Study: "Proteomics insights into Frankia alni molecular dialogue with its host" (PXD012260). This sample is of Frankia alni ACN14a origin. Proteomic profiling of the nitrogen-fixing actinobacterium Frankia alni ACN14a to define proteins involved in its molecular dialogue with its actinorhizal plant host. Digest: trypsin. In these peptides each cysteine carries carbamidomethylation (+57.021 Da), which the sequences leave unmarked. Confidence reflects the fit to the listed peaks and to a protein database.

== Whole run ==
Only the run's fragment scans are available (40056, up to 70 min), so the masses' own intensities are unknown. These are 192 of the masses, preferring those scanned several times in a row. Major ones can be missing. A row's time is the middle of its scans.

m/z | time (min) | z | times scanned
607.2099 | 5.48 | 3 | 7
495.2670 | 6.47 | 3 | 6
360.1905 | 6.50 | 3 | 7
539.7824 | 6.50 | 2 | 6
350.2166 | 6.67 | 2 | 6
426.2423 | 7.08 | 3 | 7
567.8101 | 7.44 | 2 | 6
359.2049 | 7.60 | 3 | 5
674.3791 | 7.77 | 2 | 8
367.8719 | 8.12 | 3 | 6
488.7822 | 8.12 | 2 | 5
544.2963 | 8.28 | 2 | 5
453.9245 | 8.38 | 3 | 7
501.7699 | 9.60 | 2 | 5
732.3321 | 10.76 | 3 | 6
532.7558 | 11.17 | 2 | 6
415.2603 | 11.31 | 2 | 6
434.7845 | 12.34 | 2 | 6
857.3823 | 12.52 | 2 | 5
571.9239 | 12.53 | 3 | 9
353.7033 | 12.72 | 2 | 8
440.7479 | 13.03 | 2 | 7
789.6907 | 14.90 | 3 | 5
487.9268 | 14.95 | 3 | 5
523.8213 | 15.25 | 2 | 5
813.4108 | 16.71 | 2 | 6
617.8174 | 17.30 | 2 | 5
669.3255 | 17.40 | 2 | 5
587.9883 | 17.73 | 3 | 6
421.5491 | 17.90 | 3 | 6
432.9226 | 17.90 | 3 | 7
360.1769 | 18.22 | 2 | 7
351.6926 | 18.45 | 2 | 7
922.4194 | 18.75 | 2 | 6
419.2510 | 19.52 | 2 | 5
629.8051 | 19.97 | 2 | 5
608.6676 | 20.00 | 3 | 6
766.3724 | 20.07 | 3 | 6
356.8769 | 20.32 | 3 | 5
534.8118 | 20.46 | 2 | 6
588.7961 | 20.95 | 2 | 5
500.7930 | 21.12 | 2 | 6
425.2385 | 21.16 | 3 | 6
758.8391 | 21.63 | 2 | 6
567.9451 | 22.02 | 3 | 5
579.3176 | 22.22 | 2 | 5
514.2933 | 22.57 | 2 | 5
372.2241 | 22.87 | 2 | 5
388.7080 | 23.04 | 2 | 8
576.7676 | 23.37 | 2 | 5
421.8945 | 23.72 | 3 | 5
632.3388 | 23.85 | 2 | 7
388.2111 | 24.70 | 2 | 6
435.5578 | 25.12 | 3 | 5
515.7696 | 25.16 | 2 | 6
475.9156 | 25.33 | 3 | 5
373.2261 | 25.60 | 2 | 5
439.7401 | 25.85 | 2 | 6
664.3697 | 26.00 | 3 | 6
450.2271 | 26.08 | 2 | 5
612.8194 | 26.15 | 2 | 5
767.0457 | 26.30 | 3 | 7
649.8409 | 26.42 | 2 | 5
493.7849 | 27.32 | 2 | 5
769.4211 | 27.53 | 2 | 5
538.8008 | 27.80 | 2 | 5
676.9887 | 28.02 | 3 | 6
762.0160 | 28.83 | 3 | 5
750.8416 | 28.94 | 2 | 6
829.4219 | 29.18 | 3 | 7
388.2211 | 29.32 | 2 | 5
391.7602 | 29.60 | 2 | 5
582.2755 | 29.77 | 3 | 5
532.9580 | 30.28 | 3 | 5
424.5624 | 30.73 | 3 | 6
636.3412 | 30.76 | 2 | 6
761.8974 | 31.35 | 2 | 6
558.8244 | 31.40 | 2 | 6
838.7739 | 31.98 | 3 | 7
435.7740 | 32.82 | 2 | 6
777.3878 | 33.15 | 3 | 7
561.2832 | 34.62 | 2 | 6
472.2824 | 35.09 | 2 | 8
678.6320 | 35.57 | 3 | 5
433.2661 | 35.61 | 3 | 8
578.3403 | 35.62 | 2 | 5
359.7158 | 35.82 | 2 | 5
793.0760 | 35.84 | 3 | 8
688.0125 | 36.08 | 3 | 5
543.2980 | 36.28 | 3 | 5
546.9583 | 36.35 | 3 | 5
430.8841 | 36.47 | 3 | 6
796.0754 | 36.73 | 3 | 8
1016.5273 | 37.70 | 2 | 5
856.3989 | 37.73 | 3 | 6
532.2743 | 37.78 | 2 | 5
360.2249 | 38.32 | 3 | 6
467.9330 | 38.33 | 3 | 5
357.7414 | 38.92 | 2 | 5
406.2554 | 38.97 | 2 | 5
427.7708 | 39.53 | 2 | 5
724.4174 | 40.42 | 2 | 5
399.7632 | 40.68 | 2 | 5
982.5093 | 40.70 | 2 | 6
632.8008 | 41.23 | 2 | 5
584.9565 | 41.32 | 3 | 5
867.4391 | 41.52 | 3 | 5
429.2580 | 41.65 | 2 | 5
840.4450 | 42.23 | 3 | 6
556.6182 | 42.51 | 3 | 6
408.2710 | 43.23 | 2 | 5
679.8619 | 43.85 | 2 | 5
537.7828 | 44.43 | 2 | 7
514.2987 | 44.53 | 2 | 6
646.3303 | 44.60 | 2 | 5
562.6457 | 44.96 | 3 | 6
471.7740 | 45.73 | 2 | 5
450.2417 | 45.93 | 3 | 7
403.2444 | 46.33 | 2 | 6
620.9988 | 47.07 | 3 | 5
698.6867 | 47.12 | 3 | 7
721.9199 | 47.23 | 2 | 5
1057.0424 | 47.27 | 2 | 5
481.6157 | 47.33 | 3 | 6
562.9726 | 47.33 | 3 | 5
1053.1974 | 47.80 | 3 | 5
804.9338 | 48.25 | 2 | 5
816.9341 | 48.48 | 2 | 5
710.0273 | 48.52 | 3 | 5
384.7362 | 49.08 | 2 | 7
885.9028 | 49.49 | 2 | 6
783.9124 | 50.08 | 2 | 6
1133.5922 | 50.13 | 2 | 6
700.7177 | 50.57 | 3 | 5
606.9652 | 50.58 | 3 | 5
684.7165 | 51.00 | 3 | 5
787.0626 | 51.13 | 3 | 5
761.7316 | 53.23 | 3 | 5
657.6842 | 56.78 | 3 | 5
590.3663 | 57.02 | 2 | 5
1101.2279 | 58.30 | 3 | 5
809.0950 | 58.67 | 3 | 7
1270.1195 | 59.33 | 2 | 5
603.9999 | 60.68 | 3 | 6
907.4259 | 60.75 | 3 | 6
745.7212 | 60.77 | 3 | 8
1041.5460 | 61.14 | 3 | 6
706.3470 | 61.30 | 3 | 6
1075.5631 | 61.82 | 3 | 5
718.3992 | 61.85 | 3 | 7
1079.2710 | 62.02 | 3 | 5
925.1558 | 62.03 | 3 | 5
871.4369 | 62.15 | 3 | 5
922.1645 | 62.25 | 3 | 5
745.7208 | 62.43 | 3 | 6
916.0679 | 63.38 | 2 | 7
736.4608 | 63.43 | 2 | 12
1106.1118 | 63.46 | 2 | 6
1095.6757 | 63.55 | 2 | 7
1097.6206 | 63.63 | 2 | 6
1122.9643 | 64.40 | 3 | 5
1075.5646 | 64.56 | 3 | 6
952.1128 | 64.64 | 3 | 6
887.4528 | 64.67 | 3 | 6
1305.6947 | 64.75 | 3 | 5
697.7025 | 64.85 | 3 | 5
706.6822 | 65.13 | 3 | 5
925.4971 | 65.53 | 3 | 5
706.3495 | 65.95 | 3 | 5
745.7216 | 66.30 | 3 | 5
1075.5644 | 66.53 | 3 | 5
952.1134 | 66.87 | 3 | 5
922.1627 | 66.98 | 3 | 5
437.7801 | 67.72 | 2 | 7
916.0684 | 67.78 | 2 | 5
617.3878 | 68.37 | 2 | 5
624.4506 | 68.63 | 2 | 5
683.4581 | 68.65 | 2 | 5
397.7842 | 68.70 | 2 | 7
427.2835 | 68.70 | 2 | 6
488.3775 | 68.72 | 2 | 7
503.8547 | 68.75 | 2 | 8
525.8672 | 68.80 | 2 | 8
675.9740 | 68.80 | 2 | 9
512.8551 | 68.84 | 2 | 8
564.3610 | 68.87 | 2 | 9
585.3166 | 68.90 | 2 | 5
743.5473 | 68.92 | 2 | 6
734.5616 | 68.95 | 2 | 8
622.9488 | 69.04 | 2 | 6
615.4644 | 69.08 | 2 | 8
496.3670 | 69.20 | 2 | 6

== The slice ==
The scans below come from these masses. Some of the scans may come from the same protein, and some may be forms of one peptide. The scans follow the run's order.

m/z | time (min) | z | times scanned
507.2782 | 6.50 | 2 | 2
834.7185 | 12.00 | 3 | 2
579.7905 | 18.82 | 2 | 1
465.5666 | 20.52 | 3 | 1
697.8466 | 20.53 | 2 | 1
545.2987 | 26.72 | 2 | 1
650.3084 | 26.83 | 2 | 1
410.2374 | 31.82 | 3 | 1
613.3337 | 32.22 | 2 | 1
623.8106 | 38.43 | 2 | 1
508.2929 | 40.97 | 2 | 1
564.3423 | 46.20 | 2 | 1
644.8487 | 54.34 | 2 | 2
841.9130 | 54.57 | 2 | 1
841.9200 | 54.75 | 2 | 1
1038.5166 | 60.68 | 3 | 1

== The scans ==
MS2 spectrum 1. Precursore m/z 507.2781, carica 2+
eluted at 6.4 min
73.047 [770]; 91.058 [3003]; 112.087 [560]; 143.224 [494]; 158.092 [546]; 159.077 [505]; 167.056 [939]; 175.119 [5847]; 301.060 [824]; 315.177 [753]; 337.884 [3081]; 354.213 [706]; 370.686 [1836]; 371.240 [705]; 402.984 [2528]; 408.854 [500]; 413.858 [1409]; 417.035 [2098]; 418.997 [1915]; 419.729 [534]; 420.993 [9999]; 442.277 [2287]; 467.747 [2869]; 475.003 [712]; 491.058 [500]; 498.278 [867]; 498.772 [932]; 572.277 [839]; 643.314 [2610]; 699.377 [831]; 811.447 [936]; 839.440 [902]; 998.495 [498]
Marked peaks: y1 175.119; y3 371.240; y4 442.277; y6 699.377; b2 159.077; b3 315.177; b5 572.277; b6 643.314; b7++ 370.686; b8 839.440; y1-NH3 158.092; y3-NH3 354.213; y7-NH3++ 419.729; a8 811.447; prec-H2O++ 498.278; imm(R-NH3) 112.087
Sequence: GTRQEAPVR
Match confidence: 99%

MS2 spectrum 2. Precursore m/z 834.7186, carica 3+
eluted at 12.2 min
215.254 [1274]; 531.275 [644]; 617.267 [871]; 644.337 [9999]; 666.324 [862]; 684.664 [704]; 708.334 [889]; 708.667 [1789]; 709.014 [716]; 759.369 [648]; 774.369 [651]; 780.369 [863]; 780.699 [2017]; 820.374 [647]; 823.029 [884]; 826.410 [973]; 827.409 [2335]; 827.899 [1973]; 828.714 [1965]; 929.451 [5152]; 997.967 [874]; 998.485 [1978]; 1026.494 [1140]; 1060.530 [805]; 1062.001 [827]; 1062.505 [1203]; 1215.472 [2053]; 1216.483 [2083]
Marked peaks: y10 1060.530; y12++ 644.337; y15++ 827.409; y17++ 929.451; y18++ 997.967; y19++ 1026.494; y20++ 1062.001; y22+++ 780.369; b11 1215.472; prec-H2O+++ 828.714; y22+++ isotope 780.699; y20++ isotope 1062.505; b11 isotope 1216.483
Sequence: YSEAGHGFHNDARPASHHPTSAR
Match confidence: 90%

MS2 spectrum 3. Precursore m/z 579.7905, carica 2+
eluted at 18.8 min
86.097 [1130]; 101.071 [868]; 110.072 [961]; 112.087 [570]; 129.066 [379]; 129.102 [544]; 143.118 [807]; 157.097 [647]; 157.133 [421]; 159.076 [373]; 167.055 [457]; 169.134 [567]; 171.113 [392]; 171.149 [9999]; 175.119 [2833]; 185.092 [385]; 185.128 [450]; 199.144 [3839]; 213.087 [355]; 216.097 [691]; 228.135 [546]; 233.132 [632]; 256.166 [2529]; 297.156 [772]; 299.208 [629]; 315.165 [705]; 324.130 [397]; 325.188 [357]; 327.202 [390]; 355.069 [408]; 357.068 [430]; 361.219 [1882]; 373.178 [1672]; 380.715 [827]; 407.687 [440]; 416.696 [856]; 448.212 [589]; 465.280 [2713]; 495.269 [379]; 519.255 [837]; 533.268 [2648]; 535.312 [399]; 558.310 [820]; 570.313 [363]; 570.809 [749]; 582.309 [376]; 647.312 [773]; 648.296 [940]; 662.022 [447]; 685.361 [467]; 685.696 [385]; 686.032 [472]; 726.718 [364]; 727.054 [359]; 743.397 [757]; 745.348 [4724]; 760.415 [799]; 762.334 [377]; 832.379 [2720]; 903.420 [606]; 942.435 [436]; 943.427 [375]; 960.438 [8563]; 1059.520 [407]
Marked peaks: y1 175.119; y3 361.219; y5 533.268; y6 648.296; y7 745.348; y7++ 373.178; y8 832.379; y8++ 416.696; y9 903.420; y10 960.438; b2 199.144; b3 256.166; b4 327.202; y8-H2O++ 407.687; y10-H2O 942.435; a2 171.149; a4 299.208; int GA-CO 101.071; int GA 129.066; int VG-CO 129.102; int VG 157.097; int AS 159.076; int SP 185.092; int PD 213.087; int GAS 216.097; int VGA 228.135; int VGAS 315.165; imm(R-NH3) 112.087
Sequence: VVGASPDGDSVR
Match confidence: 99%

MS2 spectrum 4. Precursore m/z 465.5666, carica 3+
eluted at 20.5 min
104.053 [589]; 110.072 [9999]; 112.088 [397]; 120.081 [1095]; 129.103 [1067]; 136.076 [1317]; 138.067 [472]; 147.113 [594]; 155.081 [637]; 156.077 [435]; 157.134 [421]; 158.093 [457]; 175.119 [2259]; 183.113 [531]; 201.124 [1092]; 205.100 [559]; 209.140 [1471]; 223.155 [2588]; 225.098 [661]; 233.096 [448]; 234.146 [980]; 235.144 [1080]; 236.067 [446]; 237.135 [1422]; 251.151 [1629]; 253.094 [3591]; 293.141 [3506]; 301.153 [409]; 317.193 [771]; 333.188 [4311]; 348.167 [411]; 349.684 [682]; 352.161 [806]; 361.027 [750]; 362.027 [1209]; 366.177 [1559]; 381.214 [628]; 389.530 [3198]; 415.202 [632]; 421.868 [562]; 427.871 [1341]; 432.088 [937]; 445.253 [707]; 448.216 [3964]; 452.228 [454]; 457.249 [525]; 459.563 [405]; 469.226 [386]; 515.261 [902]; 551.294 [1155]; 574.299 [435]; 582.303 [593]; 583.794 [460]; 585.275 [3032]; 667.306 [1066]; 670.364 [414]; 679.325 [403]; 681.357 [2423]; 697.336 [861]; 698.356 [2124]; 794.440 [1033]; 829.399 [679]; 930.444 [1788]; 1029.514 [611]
Marked peaks: y1 175.119; y3 333.188; y4 448.216; y5 585.275; y5++ 293.141; y6 698.356; y6++ 349.684; y7 829.399; y7++ 415.202; y8 930.444; y9 1029.514; y9++ 515.261; y10++ 583.794; y10+++ 389.530; y11+++ 427.871; b3 366.177; b6 697.336; y1-NH3 158.093; b3-H2O 348.167; b6-H2O 679.325; a2 201.124; prec-H2O+++ 459.563; int TM-CO 205.100; int HV-CO 209.140; int LH-CO 223.155; int DH-CO 225.098; int TM 233.096; int HV 237.135; int LH 251.151; int DH 253.094; int DHV 352.161; int HVTM 469.226; imm(M) 104.053; imm(H) 110.072; imm(R-NH3) 112.088
Sequence: IDHVTMLHDGTR
Match confidence: 99%

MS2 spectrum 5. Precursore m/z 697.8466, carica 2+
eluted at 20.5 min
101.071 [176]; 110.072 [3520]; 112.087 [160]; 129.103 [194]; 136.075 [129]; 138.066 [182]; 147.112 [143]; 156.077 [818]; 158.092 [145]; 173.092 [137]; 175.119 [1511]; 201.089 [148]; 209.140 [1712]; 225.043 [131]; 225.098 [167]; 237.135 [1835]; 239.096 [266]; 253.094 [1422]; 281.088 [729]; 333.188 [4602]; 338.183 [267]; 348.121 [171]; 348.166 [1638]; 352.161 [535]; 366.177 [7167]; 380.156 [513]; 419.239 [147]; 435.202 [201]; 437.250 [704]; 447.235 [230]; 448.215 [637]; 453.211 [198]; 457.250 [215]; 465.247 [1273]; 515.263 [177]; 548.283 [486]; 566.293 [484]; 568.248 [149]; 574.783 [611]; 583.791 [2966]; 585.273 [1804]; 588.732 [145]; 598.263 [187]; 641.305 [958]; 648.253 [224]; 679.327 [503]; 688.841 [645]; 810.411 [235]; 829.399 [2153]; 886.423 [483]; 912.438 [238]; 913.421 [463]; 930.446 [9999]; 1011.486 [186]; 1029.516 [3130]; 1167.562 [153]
The same neutral mass as scan 4, in a different charge state and at about the same time. The peaks in common include that scan's y3, y4, y5, y7, y8, y9, y9++ and y10++.
Marked peaks: y1 175.119; y3 333.188; y4 448.215; y5 585.273; y7 829.399; y8 930.446; y9 1029.516; y9++ 515.263; y10++ 583.791; y11++ 641.305; b3 366.177; b4 465.247; b5 566.293; b7 810.411; y1-NH3 158.092; y5-NH3 568.248; y8-H2O 912.438; y8-NH3 913.421; y10-H2O++ 574.783; b3-H2O 348.166; b4-H2O 447.235; b5-H2O 548.283; b6-H2O 679.327; a3 338.183; a4 437.250; prec-H2O++ 688.841; int HV-CO 209.140; int DH-CO 225.098; int HV 237.135; int DH 253.094; int DHV 352.161; int DHVT 453.211; imm(H) 110.072; imm(R-NH3) 112.087
Sequence: IDHVTMLHDGTR
Match confidence: 99%

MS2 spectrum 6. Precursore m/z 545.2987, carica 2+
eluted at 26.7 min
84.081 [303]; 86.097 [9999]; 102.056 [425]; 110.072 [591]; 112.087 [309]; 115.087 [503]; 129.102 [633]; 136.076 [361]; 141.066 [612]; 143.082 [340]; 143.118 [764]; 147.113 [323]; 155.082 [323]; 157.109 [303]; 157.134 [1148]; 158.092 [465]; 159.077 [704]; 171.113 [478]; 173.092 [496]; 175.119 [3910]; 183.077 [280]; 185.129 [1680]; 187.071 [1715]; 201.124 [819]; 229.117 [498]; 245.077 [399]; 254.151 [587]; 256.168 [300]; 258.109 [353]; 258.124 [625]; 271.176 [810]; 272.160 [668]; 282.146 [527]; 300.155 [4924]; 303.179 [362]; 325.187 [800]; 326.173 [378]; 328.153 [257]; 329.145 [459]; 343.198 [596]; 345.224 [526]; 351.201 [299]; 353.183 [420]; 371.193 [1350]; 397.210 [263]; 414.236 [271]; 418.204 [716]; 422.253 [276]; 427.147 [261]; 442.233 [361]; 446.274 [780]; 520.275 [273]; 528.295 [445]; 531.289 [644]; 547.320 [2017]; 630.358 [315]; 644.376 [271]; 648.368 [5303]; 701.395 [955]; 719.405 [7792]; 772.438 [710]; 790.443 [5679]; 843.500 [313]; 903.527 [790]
Marked peaks: y1 175.119; y3 345.224; y4 446.274; y5 547.320; y6 648.368; y7 719.405; y8 790.443; y9 903.527; b2 187.071; b3 300.155; b4 371.193; b5 442.233; y1-H2O 157.109; y1-NH3 158.092; y6-H2O 630.358; y7-H2O 701.395; y7-H2O++ 351.201; y8-H2O 772.438; b3-H2O 282.146; b4-H2O 353.183; a2 159.077; a3 272.160; a4 343.198; a5 414.236; int AA-CO 115.087; int AA 143.082; int AV-CO 143.118; int AT-H2O 155.082; int LA-CO 157.134; int AV 171.113; int AT 173.092; int LA 185.129; int DL-CO 201.124; int DL 229.117; int LAA 256.168; imm(L/I) 86.097; imm(R-NH3) 112.087
Sequence: ADLAATTTAVR
Match confidence: 99%

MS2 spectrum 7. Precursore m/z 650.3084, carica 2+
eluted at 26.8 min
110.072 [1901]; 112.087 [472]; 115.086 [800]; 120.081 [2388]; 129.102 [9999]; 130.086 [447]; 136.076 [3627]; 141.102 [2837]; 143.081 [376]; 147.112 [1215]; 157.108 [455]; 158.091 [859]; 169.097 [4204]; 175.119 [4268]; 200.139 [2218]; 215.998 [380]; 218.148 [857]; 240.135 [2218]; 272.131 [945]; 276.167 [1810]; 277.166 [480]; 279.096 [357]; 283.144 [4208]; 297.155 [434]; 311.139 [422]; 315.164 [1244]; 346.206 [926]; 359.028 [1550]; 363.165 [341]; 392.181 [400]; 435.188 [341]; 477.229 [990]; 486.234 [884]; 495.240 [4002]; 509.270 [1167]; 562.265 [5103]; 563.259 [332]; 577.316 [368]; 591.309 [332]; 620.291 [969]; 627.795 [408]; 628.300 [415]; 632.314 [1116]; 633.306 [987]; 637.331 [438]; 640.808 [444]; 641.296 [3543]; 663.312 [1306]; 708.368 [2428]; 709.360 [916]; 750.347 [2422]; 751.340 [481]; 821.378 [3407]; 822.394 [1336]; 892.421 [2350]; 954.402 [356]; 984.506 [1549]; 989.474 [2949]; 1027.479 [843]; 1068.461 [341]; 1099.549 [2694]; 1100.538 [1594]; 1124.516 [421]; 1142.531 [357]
Marked peaks: no assignments
Sequence: no reliable match
Several fragments fit a peptide of similar m/z: AKDYLAQYGAAK (2+), giving y1 147.112; b2 200.139; y2 218.148; b3 315.164; y4 346.206; y5 509.270; y6 637.331; y7 708.368; y10 1099.549

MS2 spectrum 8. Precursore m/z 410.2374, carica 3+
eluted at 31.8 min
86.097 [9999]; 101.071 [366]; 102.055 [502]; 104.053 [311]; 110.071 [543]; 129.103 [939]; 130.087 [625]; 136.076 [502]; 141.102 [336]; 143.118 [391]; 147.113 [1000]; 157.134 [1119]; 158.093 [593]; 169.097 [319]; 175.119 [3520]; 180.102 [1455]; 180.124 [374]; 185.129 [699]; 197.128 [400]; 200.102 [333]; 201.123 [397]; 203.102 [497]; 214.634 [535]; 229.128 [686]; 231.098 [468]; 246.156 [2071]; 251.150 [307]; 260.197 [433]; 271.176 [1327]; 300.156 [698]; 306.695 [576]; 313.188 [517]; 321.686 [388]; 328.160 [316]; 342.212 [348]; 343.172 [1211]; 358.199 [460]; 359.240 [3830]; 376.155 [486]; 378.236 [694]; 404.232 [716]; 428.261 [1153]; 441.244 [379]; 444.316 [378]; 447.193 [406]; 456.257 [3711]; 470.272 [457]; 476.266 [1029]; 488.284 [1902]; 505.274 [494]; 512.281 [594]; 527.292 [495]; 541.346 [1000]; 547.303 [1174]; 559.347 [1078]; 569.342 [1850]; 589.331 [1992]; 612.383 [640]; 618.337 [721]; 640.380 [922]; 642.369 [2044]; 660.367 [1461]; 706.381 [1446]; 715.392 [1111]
Marked peaks: y1 175.119; y2 246.156; y3 359.240; y3++ 180.124; y4 488.284; y5 589.331; y6 660.367; b3 343.172; b4 456.257; b5 569.342; b6 640.380; y1-NH3 158.093; y2-NH3 229.128; y3-NH3 342.212; y4-H2O 470.272; y6-H2O++ 321.686; a4 428.261; a5 541.346; a6 612.383; prec-H2O+++ 404.232; int TE-CO 203.102; int TE 231.098; imm(L/I) 86.097; imm(E) 102.055
Sequence: GRELIATELAR
Match confidence: 99%
Likely co-fragmented peptide: IAQQAPAAGMLR (3+), giving b2 185.129; b3 313.188; b4 441.244; y4 476.266; b5 512.281; y5 547.303; y6 618.337; y7 715.392

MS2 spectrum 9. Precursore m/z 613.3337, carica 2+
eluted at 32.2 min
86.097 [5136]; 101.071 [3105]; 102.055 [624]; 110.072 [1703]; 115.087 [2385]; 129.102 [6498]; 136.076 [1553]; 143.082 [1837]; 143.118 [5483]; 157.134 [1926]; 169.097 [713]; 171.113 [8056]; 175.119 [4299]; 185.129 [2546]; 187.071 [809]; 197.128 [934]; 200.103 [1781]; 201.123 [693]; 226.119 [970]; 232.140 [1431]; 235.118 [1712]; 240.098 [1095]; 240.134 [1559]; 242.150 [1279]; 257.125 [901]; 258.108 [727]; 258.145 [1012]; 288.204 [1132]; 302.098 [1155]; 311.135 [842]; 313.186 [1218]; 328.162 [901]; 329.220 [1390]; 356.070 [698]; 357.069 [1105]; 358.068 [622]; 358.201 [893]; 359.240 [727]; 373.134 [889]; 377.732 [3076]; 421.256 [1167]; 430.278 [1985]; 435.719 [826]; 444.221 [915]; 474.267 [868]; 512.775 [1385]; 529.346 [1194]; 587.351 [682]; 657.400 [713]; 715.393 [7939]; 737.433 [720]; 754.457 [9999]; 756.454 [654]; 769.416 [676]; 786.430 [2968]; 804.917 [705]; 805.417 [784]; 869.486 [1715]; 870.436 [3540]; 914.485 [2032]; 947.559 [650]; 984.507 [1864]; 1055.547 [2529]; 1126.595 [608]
Marked peaks: y1 175.119; y2 288.204; y3 359.240; y4 430.278; y5 529.346; y6 657.400; y7 754.457; y7++ 377.732; y8 869.486; y9 984.507; y10 1055.547; y11 1126.595; b2 171.113; b3 242.150; y7-NH3 737.433; a2 143.118; int AA-CO 115.087; int AA 143.082; int AD 187.071; int PQ 226.119; int AAD 258.108; int ADD 302.098; int AADD 373.134; imm(L/I) 86.097; imm(Q) 101.071
Sequence: VAADDPQVAALR
Match confidence: 90%
Likely co-fragmented peptide: IAQQAPAAGMLR (2+), giving b2 185.129; b3 313.186; y7 715.393; y8 786.430; y9 914.485

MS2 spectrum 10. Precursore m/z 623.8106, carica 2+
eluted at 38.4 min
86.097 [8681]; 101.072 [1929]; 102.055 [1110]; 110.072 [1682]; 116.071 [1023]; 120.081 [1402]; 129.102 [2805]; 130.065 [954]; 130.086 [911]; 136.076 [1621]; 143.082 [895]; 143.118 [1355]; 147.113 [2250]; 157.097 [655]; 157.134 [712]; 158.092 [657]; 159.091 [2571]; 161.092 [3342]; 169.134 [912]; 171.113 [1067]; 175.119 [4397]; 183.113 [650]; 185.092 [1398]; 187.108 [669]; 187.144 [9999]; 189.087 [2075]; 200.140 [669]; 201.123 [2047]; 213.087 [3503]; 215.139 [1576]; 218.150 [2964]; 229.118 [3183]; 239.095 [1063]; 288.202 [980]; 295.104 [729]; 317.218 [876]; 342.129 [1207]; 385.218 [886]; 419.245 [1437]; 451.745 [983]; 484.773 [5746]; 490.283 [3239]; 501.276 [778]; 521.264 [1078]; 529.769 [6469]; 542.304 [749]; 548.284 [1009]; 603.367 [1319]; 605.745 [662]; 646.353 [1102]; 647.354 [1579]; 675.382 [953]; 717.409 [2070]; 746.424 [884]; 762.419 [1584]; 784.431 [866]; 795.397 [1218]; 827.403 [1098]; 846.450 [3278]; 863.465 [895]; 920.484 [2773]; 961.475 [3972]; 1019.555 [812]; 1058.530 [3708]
Marked peaks: y1 175.119; y2 288.202; y3 419.245; y4 490.283; y5 603.367; y6 717.409; y7 846.450; y8 961.475; y9 1058.530; y9++ 529.769; b2 189.087; y1-NH3 158.092; a2 161.092; int PDE 342.129; imm(L/I) 86.097; imm(E) 102.055
Sequence: TSPDENLAMIR
Match confidence: 99%
Likely co-fragmented peptide: LDVGTSGAMVVAK (2+), giving y1 147.113; y2 218.150; b2 229.118; y3 317.218; y7 675.382; y8 762.419; y9 863.465; y10 920.484; y11 1019.555

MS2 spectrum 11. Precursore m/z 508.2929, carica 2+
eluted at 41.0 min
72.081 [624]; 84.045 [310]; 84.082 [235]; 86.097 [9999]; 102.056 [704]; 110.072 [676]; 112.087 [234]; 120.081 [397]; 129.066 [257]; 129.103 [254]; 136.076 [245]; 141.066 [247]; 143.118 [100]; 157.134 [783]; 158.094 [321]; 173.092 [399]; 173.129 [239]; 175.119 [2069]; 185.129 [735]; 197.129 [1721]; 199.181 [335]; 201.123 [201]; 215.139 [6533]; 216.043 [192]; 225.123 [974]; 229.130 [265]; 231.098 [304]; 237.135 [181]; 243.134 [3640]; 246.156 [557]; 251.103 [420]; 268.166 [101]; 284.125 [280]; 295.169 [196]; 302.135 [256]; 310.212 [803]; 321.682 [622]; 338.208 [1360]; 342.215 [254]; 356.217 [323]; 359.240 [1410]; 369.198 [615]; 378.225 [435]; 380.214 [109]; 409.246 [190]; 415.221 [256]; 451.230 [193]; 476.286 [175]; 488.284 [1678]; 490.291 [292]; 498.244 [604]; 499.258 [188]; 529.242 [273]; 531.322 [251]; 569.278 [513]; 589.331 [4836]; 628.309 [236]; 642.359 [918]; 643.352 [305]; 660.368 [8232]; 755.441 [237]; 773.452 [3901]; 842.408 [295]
Compared with scan 8, this peptide measures about 213.12 Da lighter. Shared peaks include that scan's y1, y2, y3, y4, y5 and y6. Moved by the same mass: scan 8's b4 to 243.134 (b2 here), b5 to 356.217 (b3 here).
Marked peaks: y1 175.119; y2 246.156; y3 359.240; y4 488.284; y5 589.331; y5++ 295.169; y6 660.368; y7 773.452; b2 243.134; b3 356.217; y1-NH3 158.094; y2-NH3 229.130; y3-NH3 342.215; y6-H2O 642.359; y6-H2O++ 321.682; y7-H2O 755.441; y7-H2O++ 378.225; b2-H2O 225.123; b3-H2O 338.208; b4-H2O 409.246; a1 102.056; a2 215.139; int IA-CO 157.134; int AT 173.092; int IA 185.129; int TE 231.098; int ATE-H2O 284.125; int ATE 302.135; int IATE 415.221; imm(E-H2O) 84.045; imm(L/I) 86.097; imm(R-NH3) 112.087
Sequence: ELIATELAR
Match confidence: 99%

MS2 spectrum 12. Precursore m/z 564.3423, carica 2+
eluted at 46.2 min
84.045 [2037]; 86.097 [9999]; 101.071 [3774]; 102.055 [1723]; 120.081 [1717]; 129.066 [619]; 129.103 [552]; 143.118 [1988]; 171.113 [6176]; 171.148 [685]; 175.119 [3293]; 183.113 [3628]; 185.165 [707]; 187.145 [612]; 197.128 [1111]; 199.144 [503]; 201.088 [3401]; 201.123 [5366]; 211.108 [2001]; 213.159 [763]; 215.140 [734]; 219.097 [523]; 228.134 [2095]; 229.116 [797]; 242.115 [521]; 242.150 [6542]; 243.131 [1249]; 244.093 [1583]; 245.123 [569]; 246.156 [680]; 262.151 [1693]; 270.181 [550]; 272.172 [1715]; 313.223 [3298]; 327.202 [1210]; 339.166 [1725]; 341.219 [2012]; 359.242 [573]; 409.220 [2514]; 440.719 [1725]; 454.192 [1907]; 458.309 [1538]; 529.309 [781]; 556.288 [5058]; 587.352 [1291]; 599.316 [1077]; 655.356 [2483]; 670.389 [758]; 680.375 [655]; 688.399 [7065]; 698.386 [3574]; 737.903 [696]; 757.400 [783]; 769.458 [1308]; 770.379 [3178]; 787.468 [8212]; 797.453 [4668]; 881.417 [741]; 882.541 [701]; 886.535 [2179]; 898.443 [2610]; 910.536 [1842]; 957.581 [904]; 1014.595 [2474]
Marked peaks: y1 175.119; y2 246.156; y3 359.242; y4 458.309; y5 587.352; y6 688.399; y7 787.468; y8 886.535; y9 957.581; y10 1014.595; b2 171.113; b3 242.150; b4 341.219; a2 143.118; a4 313.223; int GA-CO 101.071; int GA 129.066; int VV-CO 171.148; int VT-H2O 183.113; int VL-CO 185.165; int VV 199.144; int VT 201.123; int VL 213.159; int GAV 228.134; int AVV 270.181; int GAVV 327.202; imm(E-H2O) 84.045; imm(L/I) 86.097; imm(E) 102.055
Sequence: IGAVVTEVLAR
Match confidence: 99%
Likely co-fragmented peptide: EVQDVFFSR (2+), giving b2 229.116; y2 262.151; y3 409.220; y4 556.288; y5 655.356; y6 770.379; y7 898.443

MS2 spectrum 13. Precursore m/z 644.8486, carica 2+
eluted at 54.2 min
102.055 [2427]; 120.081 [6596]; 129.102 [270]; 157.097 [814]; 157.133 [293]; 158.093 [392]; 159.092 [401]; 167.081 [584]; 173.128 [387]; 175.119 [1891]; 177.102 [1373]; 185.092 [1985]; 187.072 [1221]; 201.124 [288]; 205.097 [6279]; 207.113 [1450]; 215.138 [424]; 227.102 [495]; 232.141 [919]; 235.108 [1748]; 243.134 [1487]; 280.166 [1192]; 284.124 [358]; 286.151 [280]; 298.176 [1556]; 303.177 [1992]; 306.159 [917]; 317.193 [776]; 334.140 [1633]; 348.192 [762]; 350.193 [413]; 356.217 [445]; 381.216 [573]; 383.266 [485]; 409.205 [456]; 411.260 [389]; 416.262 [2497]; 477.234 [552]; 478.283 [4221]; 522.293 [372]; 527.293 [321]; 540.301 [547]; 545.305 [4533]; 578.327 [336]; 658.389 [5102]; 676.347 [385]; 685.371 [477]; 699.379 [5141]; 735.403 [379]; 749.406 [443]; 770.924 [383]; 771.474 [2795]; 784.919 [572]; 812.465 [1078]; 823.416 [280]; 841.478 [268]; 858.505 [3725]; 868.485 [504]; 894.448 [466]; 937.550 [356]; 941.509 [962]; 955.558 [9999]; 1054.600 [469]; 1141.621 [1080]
Marked peaks: y1 175.119; y2 232.141; y3 303.177; y4 416.262; y5 545.305; y6 658.389; y7 771.474; y8 858.505; y9 955.558; y9++ 478.283; y11 1141.621; b2 205.097; b3 334.140; y1-NH3 158.093; y3-NH3 286.151; y5-H2O 527.293; y8-NH3 841.478; y9-H2O 937.550; a2 177.102; int PS-CO 157.097; int PS-H2O 167.081; int SL-CO 173.128; int PS 185.092; int GE 187.072; int SL 201.124; int LE-CO 215.138; int EP 227.102; int LE 243.134; int PSL-H2O 280.166; int GEP 284.124; int PSL 298.176; int LLE 356.217; int PSLL 411.260; int PSLLE 540.301; imm(E) 102.055; imm(F) 120.081
Sequence: FGEPSLLEIAGR
Match confidence: 99%
Likely co-fragmented peptide: SFLELPVADAAR (2+), giving b2 235.108; y3 317.193; b3 348.192; b4 477.234; y7 699.379; y8 812.465; y9 941.509

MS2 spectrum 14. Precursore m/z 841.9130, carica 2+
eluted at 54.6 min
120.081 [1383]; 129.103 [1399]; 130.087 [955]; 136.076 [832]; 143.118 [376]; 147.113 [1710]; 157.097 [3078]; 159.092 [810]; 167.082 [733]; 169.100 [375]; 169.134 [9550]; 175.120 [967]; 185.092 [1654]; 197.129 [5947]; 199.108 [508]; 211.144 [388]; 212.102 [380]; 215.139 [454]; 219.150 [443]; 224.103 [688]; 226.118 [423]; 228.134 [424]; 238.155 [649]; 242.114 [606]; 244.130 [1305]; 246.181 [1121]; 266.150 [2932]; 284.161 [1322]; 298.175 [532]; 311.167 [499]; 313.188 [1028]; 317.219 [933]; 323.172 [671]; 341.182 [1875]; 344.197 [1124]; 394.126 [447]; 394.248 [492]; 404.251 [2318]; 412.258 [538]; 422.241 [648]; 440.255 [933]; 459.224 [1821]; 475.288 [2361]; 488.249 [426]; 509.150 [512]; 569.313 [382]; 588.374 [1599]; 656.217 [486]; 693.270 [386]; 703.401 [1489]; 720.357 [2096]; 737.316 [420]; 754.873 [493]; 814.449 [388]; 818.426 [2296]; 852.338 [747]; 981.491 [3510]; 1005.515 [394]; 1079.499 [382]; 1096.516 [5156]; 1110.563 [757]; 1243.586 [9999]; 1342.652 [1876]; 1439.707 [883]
Marked peaks: y1 147.113; y2 246.181; y3 317.219; y4 404.251; y5 475.288; y6 588.374; y7 703.401; y8 818.426; y9 981.491; y10 1096.516; y11 1243.586; y12 1342.652; y13 1439.707; y13++ 720.357; b2 157.097; b3 244.130; b4 341.182; b5 440.255; y1-NH3 130.087; y10-NH3 1079.499; y14-H2O++ 754.873; b3-H2O 226.118; b4-H2O 323.172; b5-H2O 422.241; b6-H2O 569.313; a2 129.103; a4 313.188; a5 412.258; int SP-H2O 167.082; int PV-CO 169.134; int SP 185.092; int PV 197.129; int GSP-H2O 224.103; int GSP 242.114; int SPV-H2O 266.150; int SPV 284.161; int PVF 344.197; int DYD 394.126; int PVFD 459.224; int DYDD 509.150; int PVFDYD 737.316; imm(F) 120.081; imm(Y) 136.076
Sequence: VGSPVFDYDDIASAVK
Match confidence: 90%

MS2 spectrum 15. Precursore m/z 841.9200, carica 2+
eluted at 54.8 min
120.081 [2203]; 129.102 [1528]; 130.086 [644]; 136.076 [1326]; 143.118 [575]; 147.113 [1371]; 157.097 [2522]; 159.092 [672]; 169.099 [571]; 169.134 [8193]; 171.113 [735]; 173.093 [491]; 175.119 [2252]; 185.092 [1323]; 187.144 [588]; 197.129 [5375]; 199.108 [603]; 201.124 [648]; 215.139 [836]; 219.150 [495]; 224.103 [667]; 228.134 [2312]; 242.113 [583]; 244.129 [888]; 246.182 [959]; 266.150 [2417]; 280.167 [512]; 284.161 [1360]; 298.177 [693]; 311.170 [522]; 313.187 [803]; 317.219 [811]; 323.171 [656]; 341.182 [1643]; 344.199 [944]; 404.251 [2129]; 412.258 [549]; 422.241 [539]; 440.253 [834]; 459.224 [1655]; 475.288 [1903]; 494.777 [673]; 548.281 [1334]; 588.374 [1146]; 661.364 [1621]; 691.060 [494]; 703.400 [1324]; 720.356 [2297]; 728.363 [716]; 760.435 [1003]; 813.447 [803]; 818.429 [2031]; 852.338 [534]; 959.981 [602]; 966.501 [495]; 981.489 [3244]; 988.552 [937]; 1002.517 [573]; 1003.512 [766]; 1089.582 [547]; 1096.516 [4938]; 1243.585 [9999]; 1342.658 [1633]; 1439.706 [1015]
Same precursor as scan 14 and at about the same time. Recurring here: scan 14's y7, y8, y9, y10, y11, y12, y13 and y13++.
Marked peaks: y1 147.113; y2 246.182; y3 317.219; y4 404.251; y5 475.288; y6 588.374; y7 703.400; y8 818.429; y9 981.489; y10 1096.516; y11 1243.585; y12 1342.658; y13 1439.706; y13++ 720.356; b2 157.097; b3 244.129; b4 341.182; b5 440.253; y1-NH3 130.086; b4-H2O 323.171; b5-H2O 422.241; a2 129.102; a4 313.187; a5 412.258; int AV-CO 143.118; int PV-CO 169.134; int AV 171.113; int SP 185.092; int PV 197.129; int GSP-H2O 224.103; int GSP 242.113; int SPV-H2O 266.150; int SPV 284.161; int PVF 344.199; int PVFD 459.224; imm(F) 120.081; imm(Y) 136.076
Sequence: VGSPVFDYDDIASAVK
Match confidence: 99%

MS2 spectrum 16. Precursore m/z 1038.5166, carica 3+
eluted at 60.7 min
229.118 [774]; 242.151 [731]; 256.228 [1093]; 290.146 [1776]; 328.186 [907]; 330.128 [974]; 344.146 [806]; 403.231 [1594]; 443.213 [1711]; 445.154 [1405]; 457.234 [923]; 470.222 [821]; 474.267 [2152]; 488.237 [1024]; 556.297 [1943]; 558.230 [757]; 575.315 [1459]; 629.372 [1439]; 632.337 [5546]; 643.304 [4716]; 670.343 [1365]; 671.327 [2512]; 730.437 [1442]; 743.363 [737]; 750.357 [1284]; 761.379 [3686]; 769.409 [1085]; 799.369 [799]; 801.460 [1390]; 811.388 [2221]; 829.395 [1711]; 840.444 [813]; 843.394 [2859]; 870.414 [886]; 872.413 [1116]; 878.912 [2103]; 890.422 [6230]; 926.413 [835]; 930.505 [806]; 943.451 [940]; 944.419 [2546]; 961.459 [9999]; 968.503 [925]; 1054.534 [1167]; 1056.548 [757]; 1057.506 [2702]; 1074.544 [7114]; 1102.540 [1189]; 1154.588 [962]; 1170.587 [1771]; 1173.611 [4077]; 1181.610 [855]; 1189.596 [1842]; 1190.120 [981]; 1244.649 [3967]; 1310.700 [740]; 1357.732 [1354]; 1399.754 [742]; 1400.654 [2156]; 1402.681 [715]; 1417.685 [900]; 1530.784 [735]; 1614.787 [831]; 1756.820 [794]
Marked peaks: y2 290.146; y3 403.231; y4 474.267; y5 575.315; y6 632.337; y7 761.379; y8 890.422; y9 961.459; y10 1074.544; y11 1173.611; y12 1244.649; y13 1357.732; b3 328.186; b4 443.213; b5 556.297; b6 671.327; b8 829.395; b9 944.419; b10 1057.506; b11 1170.587; b13 1400.654; b17 1756.820; y7-H2O 743.363; y8-H2O 872.413; y9-H2O 943.451; b8-H2O 811.388; b9-H2O 926.413; int VE 229.118; int DDV 330.128; int VED 344.146; int DDVD 445.154
Sequence: VVEDLDGTDLLDDVDAALAVLAEEGTALDR
Match confidence: 99%

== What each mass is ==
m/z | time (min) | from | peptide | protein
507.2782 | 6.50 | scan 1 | GTRQEAPVR | Terpene synthesis protein (Q0REI6)
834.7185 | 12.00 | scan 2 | YSEAGHGFHNDARPASHHPTSAR | Dienelactone hydrolase domain-containing protein (Q0RRX1)
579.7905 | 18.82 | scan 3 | VVGASPDGDSVR | TNase-like domain-containing protein (Q0RJK5)
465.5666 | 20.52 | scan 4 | IDHVTMLHDGTR | Terpene synthesis protein (Q0REI6)
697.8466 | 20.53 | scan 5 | IDHVTMLHDGTR | Terpene synthesis protein (Q0REI6)
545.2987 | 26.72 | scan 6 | ADLAATTTAVR | TNase-like domain-containing protein (Q0RJK5)
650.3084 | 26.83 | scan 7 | not assigned | -
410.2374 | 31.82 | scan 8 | GRELIATELAR | Terpene synthesis protein (Q0REI6)
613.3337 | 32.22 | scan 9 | VAADDPQVAALR | leuA2
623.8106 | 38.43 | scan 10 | TSPDENLAMIR | leuA2
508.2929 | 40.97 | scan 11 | ELIATELAR | Terpene synthesis protein (Q0REI6)
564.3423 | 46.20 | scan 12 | IGAVVTEVLAR | leuA2
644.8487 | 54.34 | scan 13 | FGEPSLLEIAGR | Dienelactone hydrolase domain-containing protein (Q0RRX1)
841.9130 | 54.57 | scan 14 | VGSPVFDYDDIASAVK | Dienelactone hydrolase domain-containing protein (Q0RRX1)
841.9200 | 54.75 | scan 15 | VGSPVFDYDDIASAVK | Dienelactone hydrolase domain-containing protein (Q0RRX1)
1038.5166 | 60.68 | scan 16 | VVEDLDGTDLLDDVDAALAVLAEEGTALDR | Dienelactone hydrolase domain-containing protein (Q0RRX1)

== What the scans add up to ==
- Scans 1, 4, 5, 8 and 11: 4 peptides of Terpene synthesis protein (FRAAL5491, Q0REI6). These scans cover residues 2-10, 50-60 and 87-98 of its 147 residues.
- Scans 2, 13, 14, 15 and 16: 4 peptides of Dienelactone hydrolase domain-containing protein (FRAAL1029, Q0RRX1). These scans cover residues 66-111, 149-160 and 200-222 of its 238 residues.
- Scans 3 and 6: 2 peptides of TNase-like domain-containing protein (FRAAL3664, Q0RJK5). These scans cover residues 15-26 and 180-190 of its 298 residues.
- Scans 9, 10 and 12: 3 peptides of Citramalate synthase (leuA2, Q0RDJ9). These scans cover residues 88-99, 123-133 and 193-203 of its 534 residues.